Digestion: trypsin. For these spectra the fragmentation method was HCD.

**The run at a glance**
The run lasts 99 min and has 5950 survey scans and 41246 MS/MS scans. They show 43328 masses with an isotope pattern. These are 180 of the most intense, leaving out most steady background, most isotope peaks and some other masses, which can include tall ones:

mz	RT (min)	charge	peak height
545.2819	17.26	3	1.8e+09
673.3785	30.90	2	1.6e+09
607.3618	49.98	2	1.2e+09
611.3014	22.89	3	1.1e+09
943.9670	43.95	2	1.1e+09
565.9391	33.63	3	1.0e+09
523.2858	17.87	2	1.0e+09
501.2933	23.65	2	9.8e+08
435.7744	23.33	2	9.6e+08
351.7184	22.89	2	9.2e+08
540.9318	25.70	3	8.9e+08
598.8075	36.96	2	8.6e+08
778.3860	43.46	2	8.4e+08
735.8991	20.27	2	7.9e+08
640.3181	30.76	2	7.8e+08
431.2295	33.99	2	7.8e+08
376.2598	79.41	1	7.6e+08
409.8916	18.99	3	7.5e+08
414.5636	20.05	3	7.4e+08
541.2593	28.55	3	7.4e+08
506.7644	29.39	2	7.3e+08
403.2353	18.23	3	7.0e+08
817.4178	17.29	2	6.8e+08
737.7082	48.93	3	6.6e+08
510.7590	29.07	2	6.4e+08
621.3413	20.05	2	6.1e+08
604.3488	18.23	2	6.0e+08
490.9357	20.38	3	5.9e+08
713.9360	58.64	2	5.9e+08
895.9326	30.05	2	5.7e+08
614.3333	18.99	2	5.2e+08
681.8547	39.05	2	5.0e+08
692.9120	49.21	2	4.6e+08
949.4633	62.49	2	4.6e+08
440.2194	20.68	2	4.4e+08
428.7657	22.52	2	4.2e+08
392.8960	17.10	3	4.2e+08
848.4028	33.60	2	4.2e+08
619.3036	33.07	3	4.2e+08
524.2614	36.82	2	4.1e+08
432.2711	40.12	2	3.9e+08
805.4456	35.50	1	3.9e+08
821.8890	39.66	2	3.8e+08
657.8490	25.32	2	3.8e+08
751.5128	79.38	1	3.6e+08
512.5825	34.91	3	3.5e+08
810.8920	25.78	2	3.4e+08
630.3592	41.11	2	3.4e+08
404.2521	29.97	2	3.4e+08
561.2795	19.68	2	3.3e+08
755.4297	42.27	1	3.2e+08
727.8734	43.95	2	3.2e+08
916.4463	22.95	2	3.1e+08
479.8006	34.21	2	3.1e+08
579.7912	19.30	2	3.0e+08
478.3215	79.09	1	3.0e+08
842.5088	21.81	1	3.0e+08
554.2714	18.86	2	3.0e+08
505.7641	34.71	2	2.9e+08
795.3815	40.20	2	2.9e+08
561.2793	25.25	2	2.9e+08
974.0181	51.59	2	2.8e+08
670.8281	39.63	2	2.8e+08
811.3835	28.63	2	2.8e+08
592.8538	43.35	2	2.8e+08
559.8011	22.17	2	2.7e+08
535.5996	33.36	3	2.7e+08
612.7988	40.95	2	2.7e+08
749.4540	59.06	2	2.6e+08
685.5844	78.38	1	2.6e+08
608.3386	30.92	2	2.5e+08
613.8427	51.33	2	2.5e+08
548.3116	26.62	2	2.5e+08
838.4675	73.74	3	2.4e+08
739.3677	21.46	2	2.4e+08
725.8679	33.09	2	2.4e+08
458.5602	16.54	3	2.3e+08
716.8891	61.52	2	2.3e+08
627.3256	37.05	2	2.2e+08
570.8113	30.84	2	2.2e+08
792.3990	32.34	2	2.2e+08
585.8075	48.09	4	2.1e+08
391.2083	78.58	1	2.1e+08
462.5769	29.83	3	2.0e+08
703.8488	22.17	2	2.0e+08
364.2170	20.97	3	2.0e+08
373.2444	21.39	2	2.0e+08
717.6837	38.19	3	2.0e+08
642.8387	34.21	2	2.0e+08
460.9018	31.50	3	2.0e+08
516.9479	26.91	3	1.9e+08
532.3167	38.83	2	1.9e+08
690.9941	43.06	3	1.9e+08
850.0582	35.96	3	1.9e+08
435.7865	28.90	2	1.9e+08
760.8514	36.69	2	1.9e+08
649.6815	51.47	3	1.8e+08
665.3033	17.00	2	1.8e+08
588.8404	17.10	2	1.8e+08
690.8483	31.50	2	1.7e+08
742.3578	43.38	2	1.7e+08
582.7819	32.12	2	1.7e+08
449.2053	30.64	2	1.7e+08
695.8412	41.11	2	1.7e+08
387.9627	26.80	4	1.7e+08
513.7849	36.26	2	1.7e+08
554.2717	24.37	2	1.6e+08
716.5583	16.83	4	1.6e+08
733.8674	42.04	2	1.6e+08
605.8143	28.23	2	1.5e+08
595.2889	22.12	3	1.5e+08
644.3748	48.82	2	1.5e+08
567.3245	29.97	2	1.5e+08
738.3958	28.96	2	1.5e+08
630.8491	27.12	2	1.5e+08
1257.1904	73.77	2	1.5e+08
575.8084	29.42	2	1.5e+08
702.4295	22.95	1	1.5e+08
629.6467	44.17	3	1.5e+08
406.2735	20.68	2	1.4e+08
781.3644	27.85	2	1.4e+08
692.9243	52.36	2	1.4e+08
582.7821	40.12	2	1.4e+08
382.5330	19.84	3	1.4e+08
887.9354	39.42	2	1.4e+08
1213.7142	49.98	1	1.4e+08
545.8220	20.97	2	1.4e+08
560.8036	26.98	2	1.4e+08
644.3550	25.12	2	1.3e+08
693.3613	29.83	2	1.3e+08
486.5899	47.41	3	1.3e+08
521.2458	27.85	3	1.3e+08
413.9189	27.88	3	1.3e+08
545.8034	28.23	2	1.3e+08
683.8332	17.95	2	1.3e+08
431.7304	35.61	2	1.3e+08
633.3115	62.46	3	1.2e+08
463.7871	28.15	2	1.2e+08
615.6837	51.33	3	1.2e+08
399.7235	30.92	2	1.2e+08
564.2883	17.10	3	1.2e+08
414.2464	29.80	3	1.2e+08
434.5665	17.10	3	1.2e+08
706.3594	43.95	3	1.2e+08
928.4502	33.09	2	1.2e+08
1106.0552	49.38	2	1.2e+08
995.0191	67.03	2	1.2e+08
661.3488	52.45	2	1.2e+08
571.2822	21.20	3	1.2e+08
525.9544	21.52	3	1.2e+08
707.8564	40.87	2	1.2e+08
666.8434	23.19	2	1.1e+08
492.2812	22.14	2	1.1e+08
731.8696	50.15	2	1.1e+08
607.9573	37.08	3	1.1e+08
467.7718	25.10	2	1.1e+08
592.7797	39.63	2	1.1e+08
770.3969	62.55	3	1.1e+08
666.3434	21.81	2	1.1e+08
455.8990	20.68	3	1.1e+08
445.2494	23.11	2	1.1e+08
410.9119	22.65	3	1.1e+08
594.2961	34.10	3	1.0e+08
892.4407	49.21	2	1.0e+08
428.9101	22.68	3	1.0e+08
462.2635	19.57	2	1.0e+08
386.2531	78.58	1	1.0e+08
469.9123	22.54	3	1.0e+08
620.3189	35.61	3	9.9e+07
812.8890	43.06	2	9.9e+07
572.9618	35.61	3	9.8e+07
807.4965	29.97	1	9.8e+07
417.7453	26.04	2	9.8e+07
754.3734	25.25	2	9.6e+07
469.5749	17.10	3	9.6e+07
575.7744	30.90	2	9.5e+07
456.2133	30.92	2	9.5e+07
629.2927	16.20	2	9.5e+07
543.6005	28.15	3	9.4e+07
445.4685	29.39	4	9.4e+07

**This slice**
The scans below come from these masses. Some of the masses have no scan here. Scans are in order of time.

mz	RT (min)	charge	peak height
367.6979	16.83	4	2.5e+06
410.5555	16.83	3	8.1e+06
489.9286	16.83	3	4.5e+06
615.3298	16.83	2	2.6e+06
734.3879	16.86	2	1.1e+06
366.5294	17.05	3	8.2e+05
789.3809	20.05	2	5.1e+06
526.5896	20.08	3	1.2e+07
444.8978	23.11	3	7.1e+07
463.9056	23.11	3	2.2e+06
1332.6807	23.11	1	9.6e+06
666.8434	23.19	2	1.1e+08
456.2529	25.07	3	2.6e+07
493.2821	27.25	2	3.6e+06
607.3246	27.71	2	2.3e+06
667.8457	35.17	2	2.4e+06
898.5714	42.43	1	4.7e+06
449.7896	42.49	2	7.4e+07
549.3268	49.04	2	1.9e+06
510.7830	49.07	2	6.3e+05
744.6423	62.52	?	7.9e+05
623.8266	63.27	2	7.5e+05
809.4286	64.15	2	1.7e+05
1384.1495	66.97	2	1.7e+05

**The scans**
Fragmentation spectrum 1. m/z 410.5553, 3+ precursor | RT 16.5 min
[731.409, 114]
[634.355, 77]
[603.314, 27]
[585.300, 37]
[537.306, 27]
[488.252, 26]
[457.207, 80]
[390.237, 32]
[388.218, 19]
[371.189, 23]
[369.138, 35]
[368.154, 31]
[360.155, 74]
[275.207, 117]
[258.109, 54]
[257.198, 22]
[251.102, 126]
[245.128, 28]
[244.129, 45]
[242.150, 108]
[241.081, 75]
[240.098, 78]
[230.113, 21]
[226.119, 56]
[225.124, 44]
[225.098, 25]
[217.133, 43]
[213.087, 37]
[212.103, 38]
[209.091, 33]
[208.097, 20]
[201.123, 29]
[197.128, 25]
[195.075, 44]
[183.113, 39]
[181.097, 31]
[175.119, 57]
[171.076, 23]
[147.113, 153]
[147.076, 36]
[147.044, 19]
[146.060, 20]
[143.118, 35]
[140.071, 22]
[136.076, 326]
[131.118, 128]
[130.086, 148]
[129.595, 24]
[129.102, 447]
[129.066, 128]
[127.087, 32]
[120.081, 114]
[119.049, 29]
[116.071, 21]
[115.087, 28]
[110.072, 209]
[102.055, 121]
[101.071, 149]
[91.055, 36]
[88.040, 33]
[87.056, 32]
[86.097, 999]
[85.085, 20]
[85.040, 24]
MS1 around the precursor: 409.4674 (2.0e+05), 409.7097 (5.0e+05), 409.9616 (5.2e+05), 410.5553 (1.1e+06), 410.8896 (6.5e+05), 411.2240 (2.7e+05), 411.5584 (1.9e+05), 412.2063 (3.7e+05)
Candidates, best first:
#1 LQEQPPFDKK | 0.99
Ions assigned: imm L/I at 86.097, imm D at 88.040, imm Q at 101.071, imm E at 102.055, imm F at 120.081, y1-H2O at 129.102, y2-NH3 2+ at 129.595, y1-NH3 at 130.086, y1 at 147.113, b2-NH3 at 225.124, b2 at 242.150, y2-H2O at 257.198, y2 at 275.207, internal-PFD at 360.155, b3 at 371.189, y3 at 390.237, internal-PPFD at 457.207, internal-PFDK at 488.252, y4 at 537.306, internal-PPFDK at 585.300, y5 at 634.355, y6 at 731.409

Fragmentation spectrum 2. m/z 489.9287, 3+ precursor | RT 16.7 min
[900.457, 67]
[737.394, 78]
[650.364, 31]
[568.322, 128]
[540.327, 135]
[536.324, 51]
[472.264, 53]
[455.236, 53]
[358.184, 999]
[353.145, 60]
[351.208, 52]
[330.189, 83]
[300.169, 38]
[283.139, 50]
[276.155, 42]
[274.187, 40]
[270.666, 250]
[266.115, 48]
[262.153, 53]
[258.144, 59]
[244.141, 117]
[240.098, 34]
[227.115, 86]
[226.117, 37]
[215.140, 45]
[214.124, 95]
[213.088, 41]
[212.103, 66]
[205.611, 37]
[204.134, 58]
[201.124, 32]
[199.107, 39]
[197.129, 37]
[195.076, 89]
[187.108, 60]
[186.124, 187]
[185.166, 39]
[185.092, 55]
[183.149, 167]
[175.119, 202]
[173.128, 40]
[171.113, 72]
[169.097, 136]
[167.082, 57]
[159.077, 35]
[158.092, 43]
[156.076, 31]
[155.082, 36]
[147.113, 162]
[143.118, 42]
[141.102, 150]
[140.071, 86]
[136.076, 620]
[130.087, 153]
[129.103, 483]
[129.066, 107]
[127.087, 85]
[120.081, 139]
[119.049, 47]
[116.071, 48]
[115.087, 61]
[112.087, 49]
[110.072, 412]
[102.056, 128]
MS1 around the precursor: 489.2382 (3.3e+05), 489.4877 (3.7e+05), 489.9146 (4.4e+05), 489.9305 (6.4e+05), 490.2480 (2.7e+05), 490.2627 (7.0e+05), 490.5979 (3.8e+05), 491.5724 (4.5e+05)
Candidates, best first:
#1 SRNPIYSNK[Carbamidomethyl]FGK | 0.90
Ions assigned: imm R-NH3 at 112.087, imm F at 120.081, y1-H2O at 129.103, y1-NH3 at 130.087, imm Y at 136.076, y1 at 147.113, y2-H2O at 186.124, y2-NH3 at 187.108, y2 at 204.134, internal-NP at 212.103, b2-NH3 at 227.115, b2 at 244.141, internal-NK[Carbamidomethyl] at 300.169, a3 at 330.189, y3 at 351.208, b3 at 358.184, b4 at 455.236, y4 at 536.324, a5 at 540.327, b5 at 568.322, y5 at 650.364, y6 at 737.394, y7 at 900.457

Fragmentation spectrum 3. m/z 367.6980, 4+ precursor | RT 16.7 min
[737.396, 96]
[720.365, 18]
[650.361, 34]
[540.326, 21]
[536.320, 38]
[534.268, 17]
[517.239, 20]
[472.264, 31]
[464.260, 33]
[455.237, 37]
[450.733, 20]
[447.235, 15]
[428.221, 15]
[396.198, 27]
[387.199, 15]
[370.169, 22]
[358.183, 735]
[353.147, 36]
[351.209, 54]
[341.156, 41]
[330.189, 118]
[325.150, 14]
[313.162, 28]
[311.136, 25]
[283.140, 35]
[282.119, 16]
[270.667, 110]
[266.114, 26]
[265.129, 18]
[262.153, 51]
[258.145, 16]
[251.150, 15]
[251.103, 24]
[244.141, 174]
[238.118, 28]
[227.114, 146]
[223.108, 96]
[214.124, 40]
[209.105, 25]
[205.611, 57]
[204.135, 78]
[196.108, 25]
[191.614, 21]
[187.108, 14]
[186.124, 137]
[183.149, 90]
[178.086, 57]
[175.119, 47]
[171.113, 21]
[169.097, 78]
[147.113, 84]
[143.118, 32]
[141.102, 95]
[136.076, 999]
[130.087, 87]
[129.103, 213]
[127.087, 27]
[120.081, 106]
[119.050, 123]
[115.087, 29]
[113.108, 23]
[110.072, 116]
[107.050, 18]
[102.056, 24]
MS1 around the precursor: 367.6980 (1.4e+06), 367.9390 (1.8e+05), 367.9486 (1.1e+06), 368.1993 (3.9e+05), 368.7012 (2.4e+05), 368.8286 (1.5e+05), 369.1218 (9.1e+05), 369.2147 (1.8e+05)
The same neutral mass as scan 2, at another charge and at about the same time. Shared peaks include that scan's b2, b3, b4, y1, y2, y4, y5 and y6.
Candidates, best first:
#1 SRNPIYSNK[Carbamidomethyl]FGK | 0.75
Ions assigned: imm F at 120.081, y1-H2O at 129.103, y1-NH3 at 130.087, imm Y at 136.076, y1 at 147.113, y2-H2O at 186.124, y2-NH3 at 187.108, y2 at 204.135, internal-YS-CO at 223.108, b2-NH3 at 227.114, b2 at 244.141, internal-YS at 251.103, a3 at 330.189, b3-NH3 at 341.156, b3 at 358.183, internal-SNK[Carbamidomethyl] at 387.199, internal-NK[Carbamidomethyl]F at 447.235, y7 2+ at 450.733, b4 at 455.237, internal-SNK[Carbamidomethyl]F at 534.268, y4 at 536.320, y5 at 650.361, y6-NH3 at 720.365, y6 at 737.396

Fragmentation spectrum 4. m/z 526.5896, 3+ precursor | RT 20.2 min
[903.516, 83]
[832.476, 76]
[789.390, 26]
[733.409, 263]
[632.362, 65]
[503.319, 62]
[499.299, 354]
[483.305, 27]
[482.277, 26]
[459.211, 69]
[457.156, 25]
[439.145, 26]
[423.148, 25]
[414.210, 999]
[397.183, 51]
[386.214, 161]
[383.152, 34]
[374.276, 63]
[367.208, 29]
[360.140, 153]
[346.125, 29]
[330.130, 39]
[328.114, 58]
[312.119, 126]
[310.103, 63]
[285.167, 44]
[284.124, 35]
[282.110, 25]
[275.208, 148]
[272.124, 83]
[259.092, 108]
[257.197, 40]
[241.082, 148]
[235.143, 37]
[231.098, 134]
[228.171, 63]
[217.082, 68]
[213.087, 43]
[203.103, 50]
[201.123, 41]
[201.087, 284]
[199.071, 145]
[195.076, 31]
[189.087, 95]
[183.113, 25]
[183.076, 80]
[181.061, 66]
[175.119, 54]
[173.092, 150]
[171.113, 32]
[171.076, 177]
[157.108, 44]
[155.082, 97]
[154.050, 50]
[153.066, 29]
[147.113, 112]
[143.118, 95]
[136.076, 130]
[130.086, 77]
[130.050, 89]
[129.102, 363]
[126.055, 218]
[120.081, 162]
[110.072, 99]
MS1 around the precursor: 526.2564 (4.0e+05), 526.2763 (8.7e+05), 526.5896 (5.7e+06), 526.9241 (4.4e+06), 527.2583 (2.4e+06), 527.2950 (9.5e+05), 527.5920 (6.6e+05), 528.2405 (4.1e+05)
Candidates, best first:
#1 ESEEAEAVTEEVKK | 0.99
Ions assigned: y1-H2O at 129.102, y1-NH3 at 130.086, y1 at 147.113, a2 at 189.087, b2-H2O at 199.071, b2 at 217.082, y2-H2O at 257.197, internal-AEA at 272.124, y2 at 275.208, internal-EEA-H2O at 312.119, b3-H2O at 328.114, internal-EEA at 330.130, b3 at 346.125, internal-TEE at 360.140, y6 2+ at 367.208, y3 at 374.276, b4-H2O at 457.156, internal-VTEE at 459.211, y4 at 503.319, y5 at 632.362, y6 at 733.409, y7 at 832.476, y8 at 903.516

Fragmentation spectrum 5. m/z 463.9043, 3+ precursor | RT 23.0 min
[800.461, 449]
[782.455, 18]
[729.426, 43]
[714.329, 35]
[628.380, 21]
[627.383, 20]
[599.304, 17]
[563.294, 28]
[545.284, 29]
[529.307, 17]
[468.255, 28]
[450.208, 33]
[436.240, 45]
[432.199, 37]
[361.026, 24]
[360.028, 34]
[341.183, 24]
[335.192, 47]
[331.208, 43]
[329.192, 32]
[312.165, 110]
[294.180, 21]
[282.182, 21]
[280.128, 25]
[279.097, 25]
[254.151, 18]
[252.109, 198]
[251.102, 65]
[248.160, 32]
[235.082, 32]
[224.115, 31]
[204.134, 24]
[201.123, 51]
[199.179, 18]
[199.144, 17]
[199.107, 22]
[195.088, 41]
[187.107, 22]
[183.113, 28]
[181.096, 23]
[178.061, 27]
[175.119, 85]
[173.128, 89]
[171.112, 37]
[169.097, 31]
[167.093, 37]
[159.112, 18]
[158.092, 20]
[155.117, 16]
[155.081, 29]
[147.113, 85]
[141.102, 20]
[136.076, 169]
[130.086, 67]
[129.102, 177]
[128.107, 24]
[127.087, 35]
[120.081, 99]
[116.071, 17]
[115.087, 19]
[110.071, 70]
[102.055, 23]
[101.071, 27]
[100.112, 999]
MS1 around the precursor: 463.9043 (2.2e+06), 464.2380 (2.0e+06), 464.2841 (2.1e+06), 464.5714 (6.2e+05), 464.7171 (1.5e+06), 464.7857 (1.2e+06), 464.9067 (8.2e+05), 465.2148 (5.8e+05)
Candidates, best first:
#1 [Carbamidomethyl]-GHPTLIDYTSTK | 0.50
#2 GH[Carbamidomethyl]PTLIDYTSTK | 0.25
Localization is not certain.
Ions assigned (best match): imm H at 110.071, y2-NH3 2+ at 116.071, y1-H2O at 129.102, y1-NH3 at 130.086, imm Y at 136.076, y1 at 147.113, a2 at 224.115, y2 at 248.160, b2 at 252.109, y3 at 335.192, b4-H2O at 432.199, y4 at 436.240, b4 at 450.208, b5-H2O at 545.284, b5 at 563.294, y5 at 599.304, y6 at 714.329

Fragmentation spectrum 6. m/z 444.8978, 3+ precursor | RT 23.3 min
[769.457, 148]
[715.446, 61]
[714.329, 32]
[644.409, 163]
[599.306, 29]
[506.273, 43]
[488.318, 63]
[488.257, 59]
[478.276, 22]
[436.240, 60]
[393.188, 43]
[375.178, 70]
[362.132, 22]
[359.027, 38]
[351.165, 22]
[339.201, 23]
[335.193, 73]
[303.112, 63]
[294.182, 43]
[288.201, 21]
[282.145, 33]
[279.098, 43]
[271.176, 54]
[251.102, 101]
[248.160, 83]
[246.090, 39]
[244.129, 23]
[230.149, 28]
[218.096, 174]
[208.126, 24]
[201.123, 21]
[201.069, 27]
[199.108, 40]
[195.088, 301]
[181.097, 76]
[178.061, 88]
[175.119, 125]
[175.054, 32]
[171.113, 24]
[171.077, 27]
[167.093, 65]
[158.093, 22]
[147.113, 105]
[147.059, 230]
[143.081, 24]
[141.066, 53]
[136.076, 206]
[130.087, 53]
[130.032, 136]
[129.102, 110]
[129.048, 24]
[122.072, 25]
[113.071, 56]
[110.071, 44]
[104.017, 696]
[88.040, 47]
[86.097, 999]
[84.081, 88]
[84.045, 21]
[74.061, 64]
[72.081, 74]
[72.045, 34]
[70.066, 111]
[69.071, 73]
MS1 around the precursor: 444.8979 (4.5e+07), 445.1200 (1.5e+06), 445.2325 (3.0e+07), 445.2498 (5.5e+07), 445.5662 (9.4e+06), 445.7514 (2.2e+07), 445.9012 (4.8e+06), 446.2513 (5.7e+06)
Candidates, best first:
#1 GHPTLIDYTSTK | 0.99
Ions assigned: imm P at 70.066, y1 2+ at 74.061, imm K-NH3 at 84.081, imm L/I at 86.097, imm D at 88.040, imm H at 110.071, y1-H2O at 129.102, y1-NH3 at 130.087, imm Y at 136.076, y1 at 147.113, a2 at 167.093, internal-PT-CO at 171.113, internal-PT-H2O at 181.097, b2 at 195.088, internal-PT at 199.108, y2-H2O at 230.149, y2 at 248.160, internal-DY-CO at 251.102, internal-DY at 279.098, y3 at 335.193, b4-H2O at 375.178, b4 at 393.188, y4 at 436.240, a5 at 478.276, b5-H2O at 488.257, b5 at 506.273, y5 at 599.306, y6 at 714.329

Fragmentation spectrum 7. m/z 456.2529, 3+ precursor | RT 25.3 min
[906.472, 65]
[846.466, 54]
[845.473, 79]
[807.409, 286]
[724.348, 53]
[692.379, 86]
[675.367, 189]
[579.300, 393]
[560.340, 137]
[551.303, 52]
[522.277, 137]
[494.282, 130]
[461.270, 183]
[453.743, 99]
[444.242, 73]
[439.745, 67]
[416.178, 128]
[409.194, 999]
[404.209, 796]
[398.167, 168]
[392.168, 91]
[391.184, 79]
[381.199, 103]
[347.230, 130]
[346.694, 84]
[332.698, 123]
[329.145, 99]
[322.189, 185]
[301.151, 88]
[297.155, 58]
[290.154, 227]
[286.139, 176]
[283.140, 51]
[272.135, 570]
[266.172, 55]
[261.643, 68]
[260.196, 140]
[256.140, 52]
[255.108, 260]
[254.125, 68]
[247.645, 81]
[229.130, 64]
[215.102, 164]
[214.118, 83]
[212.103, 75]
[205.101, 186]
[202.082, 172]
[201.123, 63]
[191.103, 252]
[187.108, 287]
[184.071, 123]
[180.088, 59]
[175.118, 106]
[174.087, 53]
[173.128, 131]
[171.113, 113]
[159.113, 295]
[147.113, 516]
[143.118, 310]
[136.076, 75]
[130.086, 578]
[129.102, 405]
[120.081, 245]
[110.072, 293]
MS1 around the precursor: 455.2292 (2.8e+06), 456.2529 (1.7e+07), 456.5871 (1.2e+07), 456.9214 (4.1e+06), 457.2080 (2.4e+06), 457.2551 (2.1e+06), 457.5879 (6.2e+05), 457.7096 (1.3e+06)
Candidates, best first:
#1 DRHIGIDVNSIK | 0.99
Ions assigned: imm H at 110.072, y1-H2O at 129.102, y1-NH3 at 130.086, internal-IG-CO at 143.118, y1 at 147.113, internal-IG at 171.113, internal-SI-CO at 173.128, internal-NS-CO at 174.087, internal-NS-H2O at 184.071, internal-DV-CO at 187.108, internal-SI at 201.123, internal-NS at 202.082, b3 2+ at 205.101, internal-VN at 214.118, internal-DV at 215.102, b2-H2O at 254.125, b2-NH3 at 255.108, y2 at 260.196, b4 2+ at 261.643, b2 at 272.135, internal-VNS-H2O at 283.140, internal-GID at 286.139, b5 2+ at 290.154, internal-VNS at 301.151, internal-DVN at 329.145, b6 2+ at 346.694, y3 at 347.230, a3 at 381.199, b3-H2O at 391.184, b3-NH3 at 392.168, b7 2+ at 404.209, b3 at 409.194, internal-DVNS at 416.178, y4-NH3 at 444.242, b8 2+ at 453.743, y4 at 461.270, a4 at 494.282, b4 at 522.277, a5 at 551.303, y5 at 560.340, b5 at 579.300, y6 at 675.367, b6 at 692.379, b7 at 807.409, y8 at 845.473, b8 at 906.472

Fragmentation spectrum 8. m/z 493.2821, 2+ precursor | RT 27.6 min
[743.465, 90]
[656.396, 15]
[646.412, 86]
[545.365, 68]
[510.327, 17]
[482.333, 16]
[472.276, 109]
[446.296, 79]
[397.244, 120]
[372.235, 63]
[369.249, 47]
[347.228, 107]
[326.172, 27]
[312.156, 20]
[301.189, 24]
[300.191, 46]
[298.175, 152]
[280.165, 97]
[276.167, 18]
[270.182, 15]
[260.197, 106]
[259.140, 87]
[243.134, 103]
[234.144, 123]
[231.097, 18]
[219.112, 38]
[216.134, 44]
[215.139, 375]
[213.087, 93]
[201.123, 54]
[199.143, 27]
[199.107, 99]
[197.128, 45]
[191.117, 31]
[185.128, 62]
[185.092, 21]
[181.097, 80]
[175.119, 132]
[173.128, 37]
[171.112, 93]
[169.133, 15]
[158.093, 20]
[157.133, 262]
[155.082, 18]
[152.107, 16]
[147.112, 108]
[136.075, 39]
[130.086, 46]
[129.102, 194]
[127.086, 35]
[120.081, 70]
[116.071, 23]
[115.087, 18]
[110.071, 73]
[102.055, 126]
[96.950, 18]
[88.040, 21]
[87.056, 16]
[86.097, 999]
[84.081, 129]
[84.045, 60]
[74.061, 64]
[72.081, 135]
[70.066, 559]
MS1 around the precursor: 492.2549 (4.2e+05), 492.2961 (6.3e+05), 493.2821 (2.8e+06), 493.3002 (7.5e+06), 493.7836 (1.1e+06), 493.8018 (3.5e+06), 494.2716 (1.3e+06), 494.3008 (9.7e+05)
Candidates, best first:
#1 VPDIDVLSK | 0.75
Ions assigned: imm P at 70.066, imm V at 72.081, imm K-NH3 at 84.081, imm L/I at 86.097, imm D at 88.040, y1-H2O at 129.102, y1-NH3 at 130.086, y1 at 147.112, a2 at 169.133, internal-LS-CO at 173.128, internal-PD-CO at 185.092, b2 at 197.128, internal-LS at 201.123, internal-PD at 213.087, y4-NH3 2+ at 215.139, y2-H2O at 216.134, y2 at 234.144, internal-VLS at 300.191, b3 at 312.156, internal-PDI at 326.172, y3 at 347.228, y4 at 446.296, y6-H2O at 656.396

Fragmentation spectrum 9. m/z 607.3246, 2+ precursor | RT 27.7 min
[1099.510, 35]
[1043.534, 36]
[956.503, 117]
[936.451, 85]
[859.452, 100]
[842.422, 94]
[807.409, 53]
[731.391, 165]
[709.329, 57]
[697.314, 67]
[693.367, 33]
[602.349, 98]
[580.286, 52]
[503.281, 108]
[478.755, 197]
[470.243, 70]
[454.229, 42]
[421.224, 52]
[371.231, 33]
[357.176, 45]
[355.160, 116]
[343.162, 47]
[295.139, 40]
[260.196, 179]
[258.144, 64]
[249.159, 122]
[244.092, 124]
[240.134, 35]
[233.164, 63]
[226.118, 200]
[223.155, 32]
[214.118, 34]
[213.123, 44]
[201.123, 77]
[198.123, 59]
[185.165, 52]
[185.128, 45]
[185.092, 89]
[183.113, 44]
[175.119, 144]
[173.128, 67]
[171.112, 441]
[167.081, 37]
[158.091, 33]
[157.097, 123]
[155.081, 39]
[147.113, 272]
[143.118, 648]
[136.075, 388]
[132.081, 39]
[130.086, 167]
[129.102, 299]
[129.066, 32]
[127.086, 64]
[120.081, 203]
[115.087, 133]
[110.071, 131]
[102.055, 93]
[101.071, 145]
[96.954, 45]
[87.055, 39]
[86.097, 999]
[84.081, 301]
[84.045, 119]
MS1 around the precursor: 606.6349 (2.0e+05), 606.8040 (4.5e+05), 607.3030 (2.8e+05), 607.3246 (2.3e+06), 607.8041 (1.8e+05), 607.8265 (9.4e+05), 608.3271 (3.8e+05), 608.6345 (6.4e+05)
Candidates, best first:
#1 GLSPQEVNELK | 0.99
Ions assigned: imm E-H2O at 84.045, imm K-NH3 at 84.081, imm L/I at 86.097, imm N at 87.055, imm Q at 101.071, imm E at 102.055, y1-H2O at 129.102, y1-NH3 at 130.086, a2 at 143.118, y1 at 147.113, internal-SP-CO at 157.097, internal-SP-H2O at 167.081, b2 at 171.112, internal-LS-CO at 173.128, internal-LS-H2O at 183.113, internal-SP at 185.092, internal-PQ-CO at 198.123, internal-LS at 201.123, internal-VN at 214.118, internal-PQ at 226.118, b3-H2O at 240.134, internal-NE at 244.092, b3 at 258.144, y2 at 260.196, internal-EVN at 343.162, internal-PQE at 355.160, internal-QEV at 357.176, y3-H2O at 371.231, y7-H2O 2+ at 421.224, internal-PQEV at 454.229, y8-NH3 2+ at 470.243, y8 2+ at 478.755, y4 at 503.281, y5 at 602.349, internal-PQEVNE at 697.314, y6 at 731.391, y7-NH3 at 842.422, y7 at 859.452, y8 at 956.503, y9 at 1043.534

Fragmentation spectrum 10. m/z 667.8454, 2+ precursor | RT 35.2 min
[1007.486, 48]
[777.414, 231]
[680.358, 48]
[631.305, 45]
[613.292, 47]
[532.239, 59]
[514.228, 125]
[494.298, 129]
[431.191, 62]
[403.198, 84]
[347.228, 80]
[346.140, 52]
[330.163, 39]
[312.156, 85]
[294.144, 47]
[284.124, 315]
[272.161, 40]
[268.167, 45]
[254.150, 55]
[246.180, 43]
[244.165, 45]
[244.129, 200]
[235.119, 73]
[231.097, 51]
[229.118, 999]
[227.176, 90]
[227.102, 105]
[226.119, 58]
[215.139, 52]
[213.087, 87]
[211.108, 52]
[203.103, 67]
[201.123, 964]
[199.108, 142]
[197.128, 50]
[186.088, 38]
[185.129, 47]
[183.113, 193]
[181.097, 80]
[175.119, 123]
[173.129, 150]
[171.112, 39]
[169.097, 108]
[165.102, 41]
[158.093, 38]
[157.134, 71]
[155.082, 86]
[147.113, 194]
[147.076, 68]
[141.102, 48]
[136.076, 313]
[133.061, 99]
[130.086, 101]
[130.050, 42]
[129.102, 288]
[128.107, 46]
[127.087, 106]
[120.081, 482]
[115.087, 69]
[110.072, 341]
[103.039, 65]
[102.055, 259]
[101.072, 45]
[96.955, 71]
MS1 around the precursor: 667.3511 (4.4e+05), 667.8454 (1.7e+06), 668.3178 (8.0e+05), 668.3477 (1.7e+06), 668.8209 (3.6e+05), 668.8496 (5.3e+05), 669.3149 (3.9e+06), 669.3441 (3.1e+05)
Candidates, best first:
#1 VEVTEPADFTVK | 0.99
Ions assigned: imm E at 102.055, imm F at 120.081, y1-H2O at 129.102, y1-NH3 at 130.086, internal-PA-CO at 141.102, y1 at 147.113, internal-PA at 169.097, internal-EP-CO at 199.108, a2 at 201.123, internal-TE-CO at 203.103, b2-H2O at 211.108, internal-TE-H2O at 213.087, internal-EP at 227.102, b2 at 229.118, internal-TE at 231.097, y2 at 246.180, internal-PAD at 284.124, internal-EVT-H2O at 312.156, internal-EVT at 330.163, y3 at 347.228, internal-PADF at 431.191, y4 at 494.298, internal-PADFT at 532.239, internal-PADFTV at 631.305, y6 at 680.358, y7 at 777.414

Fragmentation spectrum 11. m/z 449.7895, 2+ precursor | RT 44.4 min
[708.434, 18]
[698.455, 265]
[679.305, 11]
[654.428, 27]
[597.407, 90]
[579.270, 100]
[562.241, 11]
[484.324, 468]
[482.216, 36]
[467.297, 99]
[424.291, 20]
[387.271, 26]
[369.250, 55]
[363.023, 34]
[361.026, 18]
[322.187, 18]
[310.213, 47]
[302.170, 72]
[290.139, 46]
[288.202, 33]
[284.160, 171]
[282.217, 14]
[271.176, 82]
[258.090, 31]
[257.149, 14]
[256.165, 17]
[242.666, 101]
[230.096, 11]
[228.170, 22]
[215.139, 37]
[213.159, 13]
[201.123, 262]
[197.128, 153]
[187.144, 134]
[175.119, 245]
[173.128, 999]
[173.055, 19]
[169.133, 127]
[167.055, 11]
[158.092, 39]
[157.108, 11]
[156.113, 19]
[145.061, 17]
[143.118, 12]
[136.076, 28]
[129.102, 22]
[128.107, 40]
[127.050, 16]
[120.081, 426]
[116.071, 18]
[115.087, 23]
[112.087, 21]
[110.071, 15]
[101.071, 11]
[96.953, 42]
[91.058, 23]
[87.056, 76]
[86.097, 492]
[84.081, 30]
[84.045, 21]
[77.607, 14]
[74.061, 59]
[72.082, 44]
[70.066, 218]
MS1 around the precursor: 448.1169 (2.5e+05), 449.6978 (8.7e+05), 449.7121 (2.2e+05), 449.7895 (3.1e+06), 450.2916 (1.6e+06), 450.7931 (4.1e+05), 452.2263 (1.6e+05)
Candidates, best first:
#1 TISLPVLR | 0.98
Ions assigned: imm P at 70.066, imm V at 72.082, a1 at 74.061, imm L/I at 86.097, imm R-NH3 at 112.087, y1-H2O at 157.108, y1-NH3 at 158.092, internal-IS-CO at 173.128, y1 at 175.119, a2 at 187.144, b2-H2O at 197.128, internal-IS at 201.123, internal-VL at 213.159, b2 at 215.139, y4 2+ at 242.666, y2-NH3 at 271.176, b3-H2O at 284.160, y2 at 288.202, b3 at 302.170, internal-LPV at 310.213, y3 at 387.271, y4-NH3 at 467.297, y4 at 484.324, y5 at 597.407

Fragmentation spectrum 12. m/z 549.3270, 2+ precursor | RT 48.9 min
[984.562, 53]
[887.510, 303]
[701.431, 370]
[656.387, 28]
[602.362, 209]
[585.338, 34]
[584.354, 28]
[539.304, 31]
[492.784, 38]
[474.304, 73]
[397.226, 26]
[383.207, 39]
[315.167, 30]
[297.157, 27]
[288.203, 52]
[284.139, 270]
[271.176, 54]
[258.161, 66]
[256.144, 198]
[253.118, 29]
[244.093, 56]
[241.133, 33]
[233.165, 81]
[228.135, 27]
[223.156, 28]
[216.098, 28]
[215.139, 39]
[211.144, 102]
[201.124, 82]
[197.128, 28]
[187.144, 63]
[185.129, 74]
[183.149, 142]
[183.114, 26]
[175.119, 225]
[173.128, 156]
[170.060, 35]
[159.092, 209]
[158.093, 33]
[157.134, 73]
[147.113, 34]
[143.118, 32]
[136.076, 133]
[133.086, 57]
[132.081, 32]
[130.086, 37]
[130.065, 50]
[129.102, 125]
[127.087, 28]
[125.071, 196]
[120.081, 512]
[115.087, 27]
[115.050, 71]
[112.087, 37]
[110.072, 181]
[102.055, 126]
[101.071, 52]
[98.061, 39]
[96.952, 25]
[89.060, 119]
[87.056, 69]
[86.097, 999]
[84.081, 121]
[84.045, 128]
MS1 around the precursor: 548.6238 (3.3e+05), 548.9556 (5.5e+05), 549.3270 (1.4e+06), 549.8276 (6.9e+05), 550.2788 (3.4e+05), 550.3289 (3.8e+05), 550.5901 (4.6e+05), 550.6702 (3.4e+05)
Candidates, best first:
#1 LPWVQSVIR | 0.99
Ions assigned: imm Q-NH3 at 84.045, imm L/I at 86.097, imm Q at 101.071, imm R-NH3 at 112.087, y1-NH3 at 158.093, imm W at 159.092, y1 at 175.119, a2 at 183.149, b2 at 211.144, internal-QS at 216.098, internal-VQ at 228.135, internal-PW-CO at 256.144, y2-NH3 at 271.176, internal-PW at 284.139, y2 at 288.203, internal-VQS-H2O at 297.157, internal-VQS at 315.167, internal-PWV at 383.207, b3 at 397.226, y4 at 474.304, y8 2+ at 492.784, y5-H2O at 584.354, y5-NH3 at 585.338, y5 at 602.362, y6 at 701.431, y7 at 887.510, y8 at 984.562

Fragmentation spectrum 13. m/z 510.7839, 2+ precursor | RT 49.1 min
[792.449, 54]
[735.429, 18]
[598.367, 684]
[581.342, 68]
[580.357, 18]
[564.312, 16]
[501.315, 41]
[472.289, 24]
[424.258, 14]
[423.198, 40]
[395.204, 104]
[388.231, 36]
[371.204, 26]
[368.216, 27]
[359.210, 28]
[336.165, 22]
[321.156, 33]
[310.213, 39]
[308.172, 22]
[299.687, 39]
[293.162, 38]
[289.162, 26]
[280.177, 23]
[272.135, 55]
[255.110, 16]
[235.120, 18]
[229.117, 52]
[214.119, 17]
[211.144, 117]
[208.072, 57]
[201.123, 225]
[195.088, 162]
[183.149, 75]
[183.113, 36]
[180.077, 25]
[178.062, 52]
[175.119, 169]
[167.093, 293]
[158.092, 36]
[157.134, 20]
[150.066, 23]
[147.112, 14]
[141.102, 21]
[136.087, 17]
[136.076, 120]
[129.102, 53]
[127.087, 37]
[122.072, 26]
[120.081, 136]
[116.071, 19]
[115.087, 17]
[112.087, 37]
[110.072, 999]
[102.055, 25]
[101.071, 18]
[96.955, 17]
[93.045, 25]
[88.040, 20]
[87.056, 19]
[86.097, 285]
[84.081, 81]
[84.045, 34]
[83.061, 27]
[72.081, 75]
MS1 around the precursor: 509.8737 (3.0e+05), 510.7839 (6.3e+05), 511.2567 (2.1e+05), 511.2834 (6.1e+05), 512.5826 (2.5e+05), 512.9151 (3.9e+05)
Candidates, best first:
#1 DLGHPLVNR | 0.99
Ions assigned: imm V at 72.081, imm L/I at 86.097, imm N at 87.056, a1 at 88.040, imm H at 110.072, imm R-NH3 at 112.087, y1-NH3 at 158.092, internal-GH-CO at 167.093, y1 at 175.119, internal-PL-CO at 183.149, internal-GH at 195.088, a2 at 201.123, internal-PL at 211.144, internal-VN at 214.119, b2 at 229.117, internal-HP at 235.120, y2-NH3 at 272.135, y2 at 289.162, y5 2+ at 299.687, internal-LGH at 308.172, internal-PLV at 310.213, y6 2+ at 368.216, y3-NH3 at 371.204, y3 at 388.231, a4 at 395.204, b4 at 423.198, internal-PLVN at 424.258, y4 at 501.315, y5-NH3 at 581.342, y5 at 598.367, y6 at 735.429, y7 at 792.449

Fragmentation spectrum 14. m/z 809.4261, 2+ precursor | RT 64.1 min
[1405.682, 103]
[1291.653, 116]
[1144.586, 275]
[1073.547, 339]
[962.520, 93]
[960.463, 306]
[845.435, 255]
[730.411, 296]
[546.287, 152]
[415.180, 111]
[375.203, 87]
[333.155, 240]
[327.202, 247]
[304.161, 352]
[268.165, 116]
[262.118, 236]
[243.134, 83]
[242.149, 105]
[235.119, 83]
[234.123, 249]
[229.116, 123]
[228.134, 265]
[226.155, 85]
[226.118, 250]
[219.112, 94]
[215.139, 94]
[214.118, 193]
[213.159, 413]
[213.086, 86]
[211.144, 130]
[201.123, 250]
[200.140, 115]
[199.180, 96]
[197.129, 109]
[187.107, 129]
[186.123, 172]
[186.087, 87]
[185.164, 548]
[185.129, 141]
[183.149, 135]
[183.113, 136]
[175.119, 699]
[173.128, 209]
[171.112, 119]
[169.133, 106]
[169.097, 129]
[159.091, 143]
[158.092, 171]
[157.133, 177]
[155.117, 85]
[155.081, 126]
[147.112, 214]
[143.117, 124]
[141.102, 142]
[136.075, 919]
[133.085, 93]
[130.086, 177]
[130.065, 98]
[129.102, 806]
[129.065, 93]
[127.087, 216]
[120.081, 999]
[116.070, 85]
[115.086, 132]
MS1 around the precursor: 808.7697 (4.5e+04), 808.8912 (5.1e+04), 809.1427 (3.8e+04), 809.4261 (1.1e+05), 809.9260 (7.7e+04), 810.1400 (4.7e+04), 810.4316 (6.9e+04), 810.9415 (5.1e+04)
Candidates, best first:
#1 VLNFAIDDAILEER | 0.99
Ions assigned: imm F at 120.081, y1-NH3 at 158.092, y1 at 175.119, a2 at 185.164, b2 at 213.159, y2 at 304.161, b3 at 327.202, internal-NFA at 333.155, internal-LNF at 375.203, internal-AIDD at 415.180, y4 at 546.287, y6 at 730.411, y7 at 845.435, y8 at 960.463, y9 at 1073.547, y10 at 1144.586, y11 at 1291.653, y12 at 1405.682

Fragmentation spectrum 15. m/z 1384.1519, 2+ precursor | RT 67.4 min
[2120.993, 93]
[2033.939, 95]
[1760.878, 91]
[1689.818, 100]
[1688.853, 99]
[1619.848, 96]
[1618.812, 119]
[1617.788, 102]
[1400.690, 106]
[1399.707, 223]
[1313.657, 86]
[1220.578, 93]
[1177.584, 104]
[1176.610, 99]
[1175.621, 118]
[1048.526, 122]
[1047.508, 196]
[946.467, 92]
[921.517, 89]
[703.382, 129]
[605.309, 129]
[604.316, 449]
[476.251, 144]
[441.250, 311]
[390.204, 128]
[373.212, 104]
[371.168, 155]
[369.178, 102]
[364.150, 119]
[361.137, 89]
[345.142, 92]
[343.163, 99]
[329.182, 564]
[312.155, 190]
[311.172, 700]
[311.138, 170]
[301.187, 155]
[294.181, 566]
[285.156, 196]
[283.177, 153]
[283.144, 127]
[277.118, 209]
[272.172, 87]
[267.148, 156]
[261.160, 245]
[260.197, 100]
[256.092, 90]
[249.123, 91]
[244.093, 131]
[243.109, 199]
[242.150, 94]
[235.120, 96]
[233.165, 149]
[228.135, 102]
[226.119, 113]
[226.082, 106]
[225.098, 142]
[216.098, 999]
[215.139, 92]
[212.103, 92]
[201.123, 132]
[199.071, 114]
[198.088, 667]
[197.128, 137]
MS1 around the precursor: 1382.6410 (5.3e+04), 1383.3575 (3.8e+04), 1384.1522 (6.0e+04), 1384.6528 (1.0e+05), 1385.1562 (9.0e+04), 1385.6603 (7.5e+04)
Candidates, best first: no peptide assigned

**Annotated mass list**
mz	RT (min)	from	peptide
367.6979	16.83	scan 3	SRNPIYSNK[Carbamidomethyl]FGK (uncertain)
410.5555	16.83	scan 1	LQEQPPFDKK
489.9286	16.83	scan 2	SRNPIYSNK[Carbamidomethyl]FGK
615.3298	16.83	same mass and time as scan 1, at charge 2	LQEQPPFDKK
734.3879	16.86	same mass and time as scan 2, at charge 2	SRNPIYSNK[Carbamidomethyl]FGK
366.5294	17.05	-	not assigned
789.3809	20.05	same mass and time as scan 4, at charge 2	ESEEAEAVTEEVKK
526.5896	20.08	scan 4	ESEEAEAVTEEVKK
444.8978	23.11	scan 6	GHPTLIDYTSTK
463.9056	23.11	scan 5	[Carbamidomethyl]-GHPTLIDYTSTK (uncertain)
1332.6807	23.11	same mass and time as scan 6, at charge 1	GHPTLIDYTSTK
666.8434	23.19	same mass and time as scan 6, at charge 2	GHPTLIDYTSTK
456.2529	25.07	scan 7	DRHIGIDVNSIK
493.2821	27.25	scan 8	VPDIDVLSK (uncertain)
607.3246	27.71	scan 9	GLSPQEVNELK
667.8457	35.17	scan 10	VEVTEPADFTVK
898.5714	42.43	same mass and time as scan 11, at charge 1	TISLPVLR
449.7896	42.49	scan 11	TISLPVLR
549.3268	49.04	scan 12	LPWVQSVIR
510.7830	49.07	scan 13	DLGHPLVNR
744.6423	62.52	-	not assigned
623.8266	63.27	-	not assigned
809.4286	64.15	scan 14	VLNFAIDDAILEER
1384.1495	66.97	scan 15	not assigned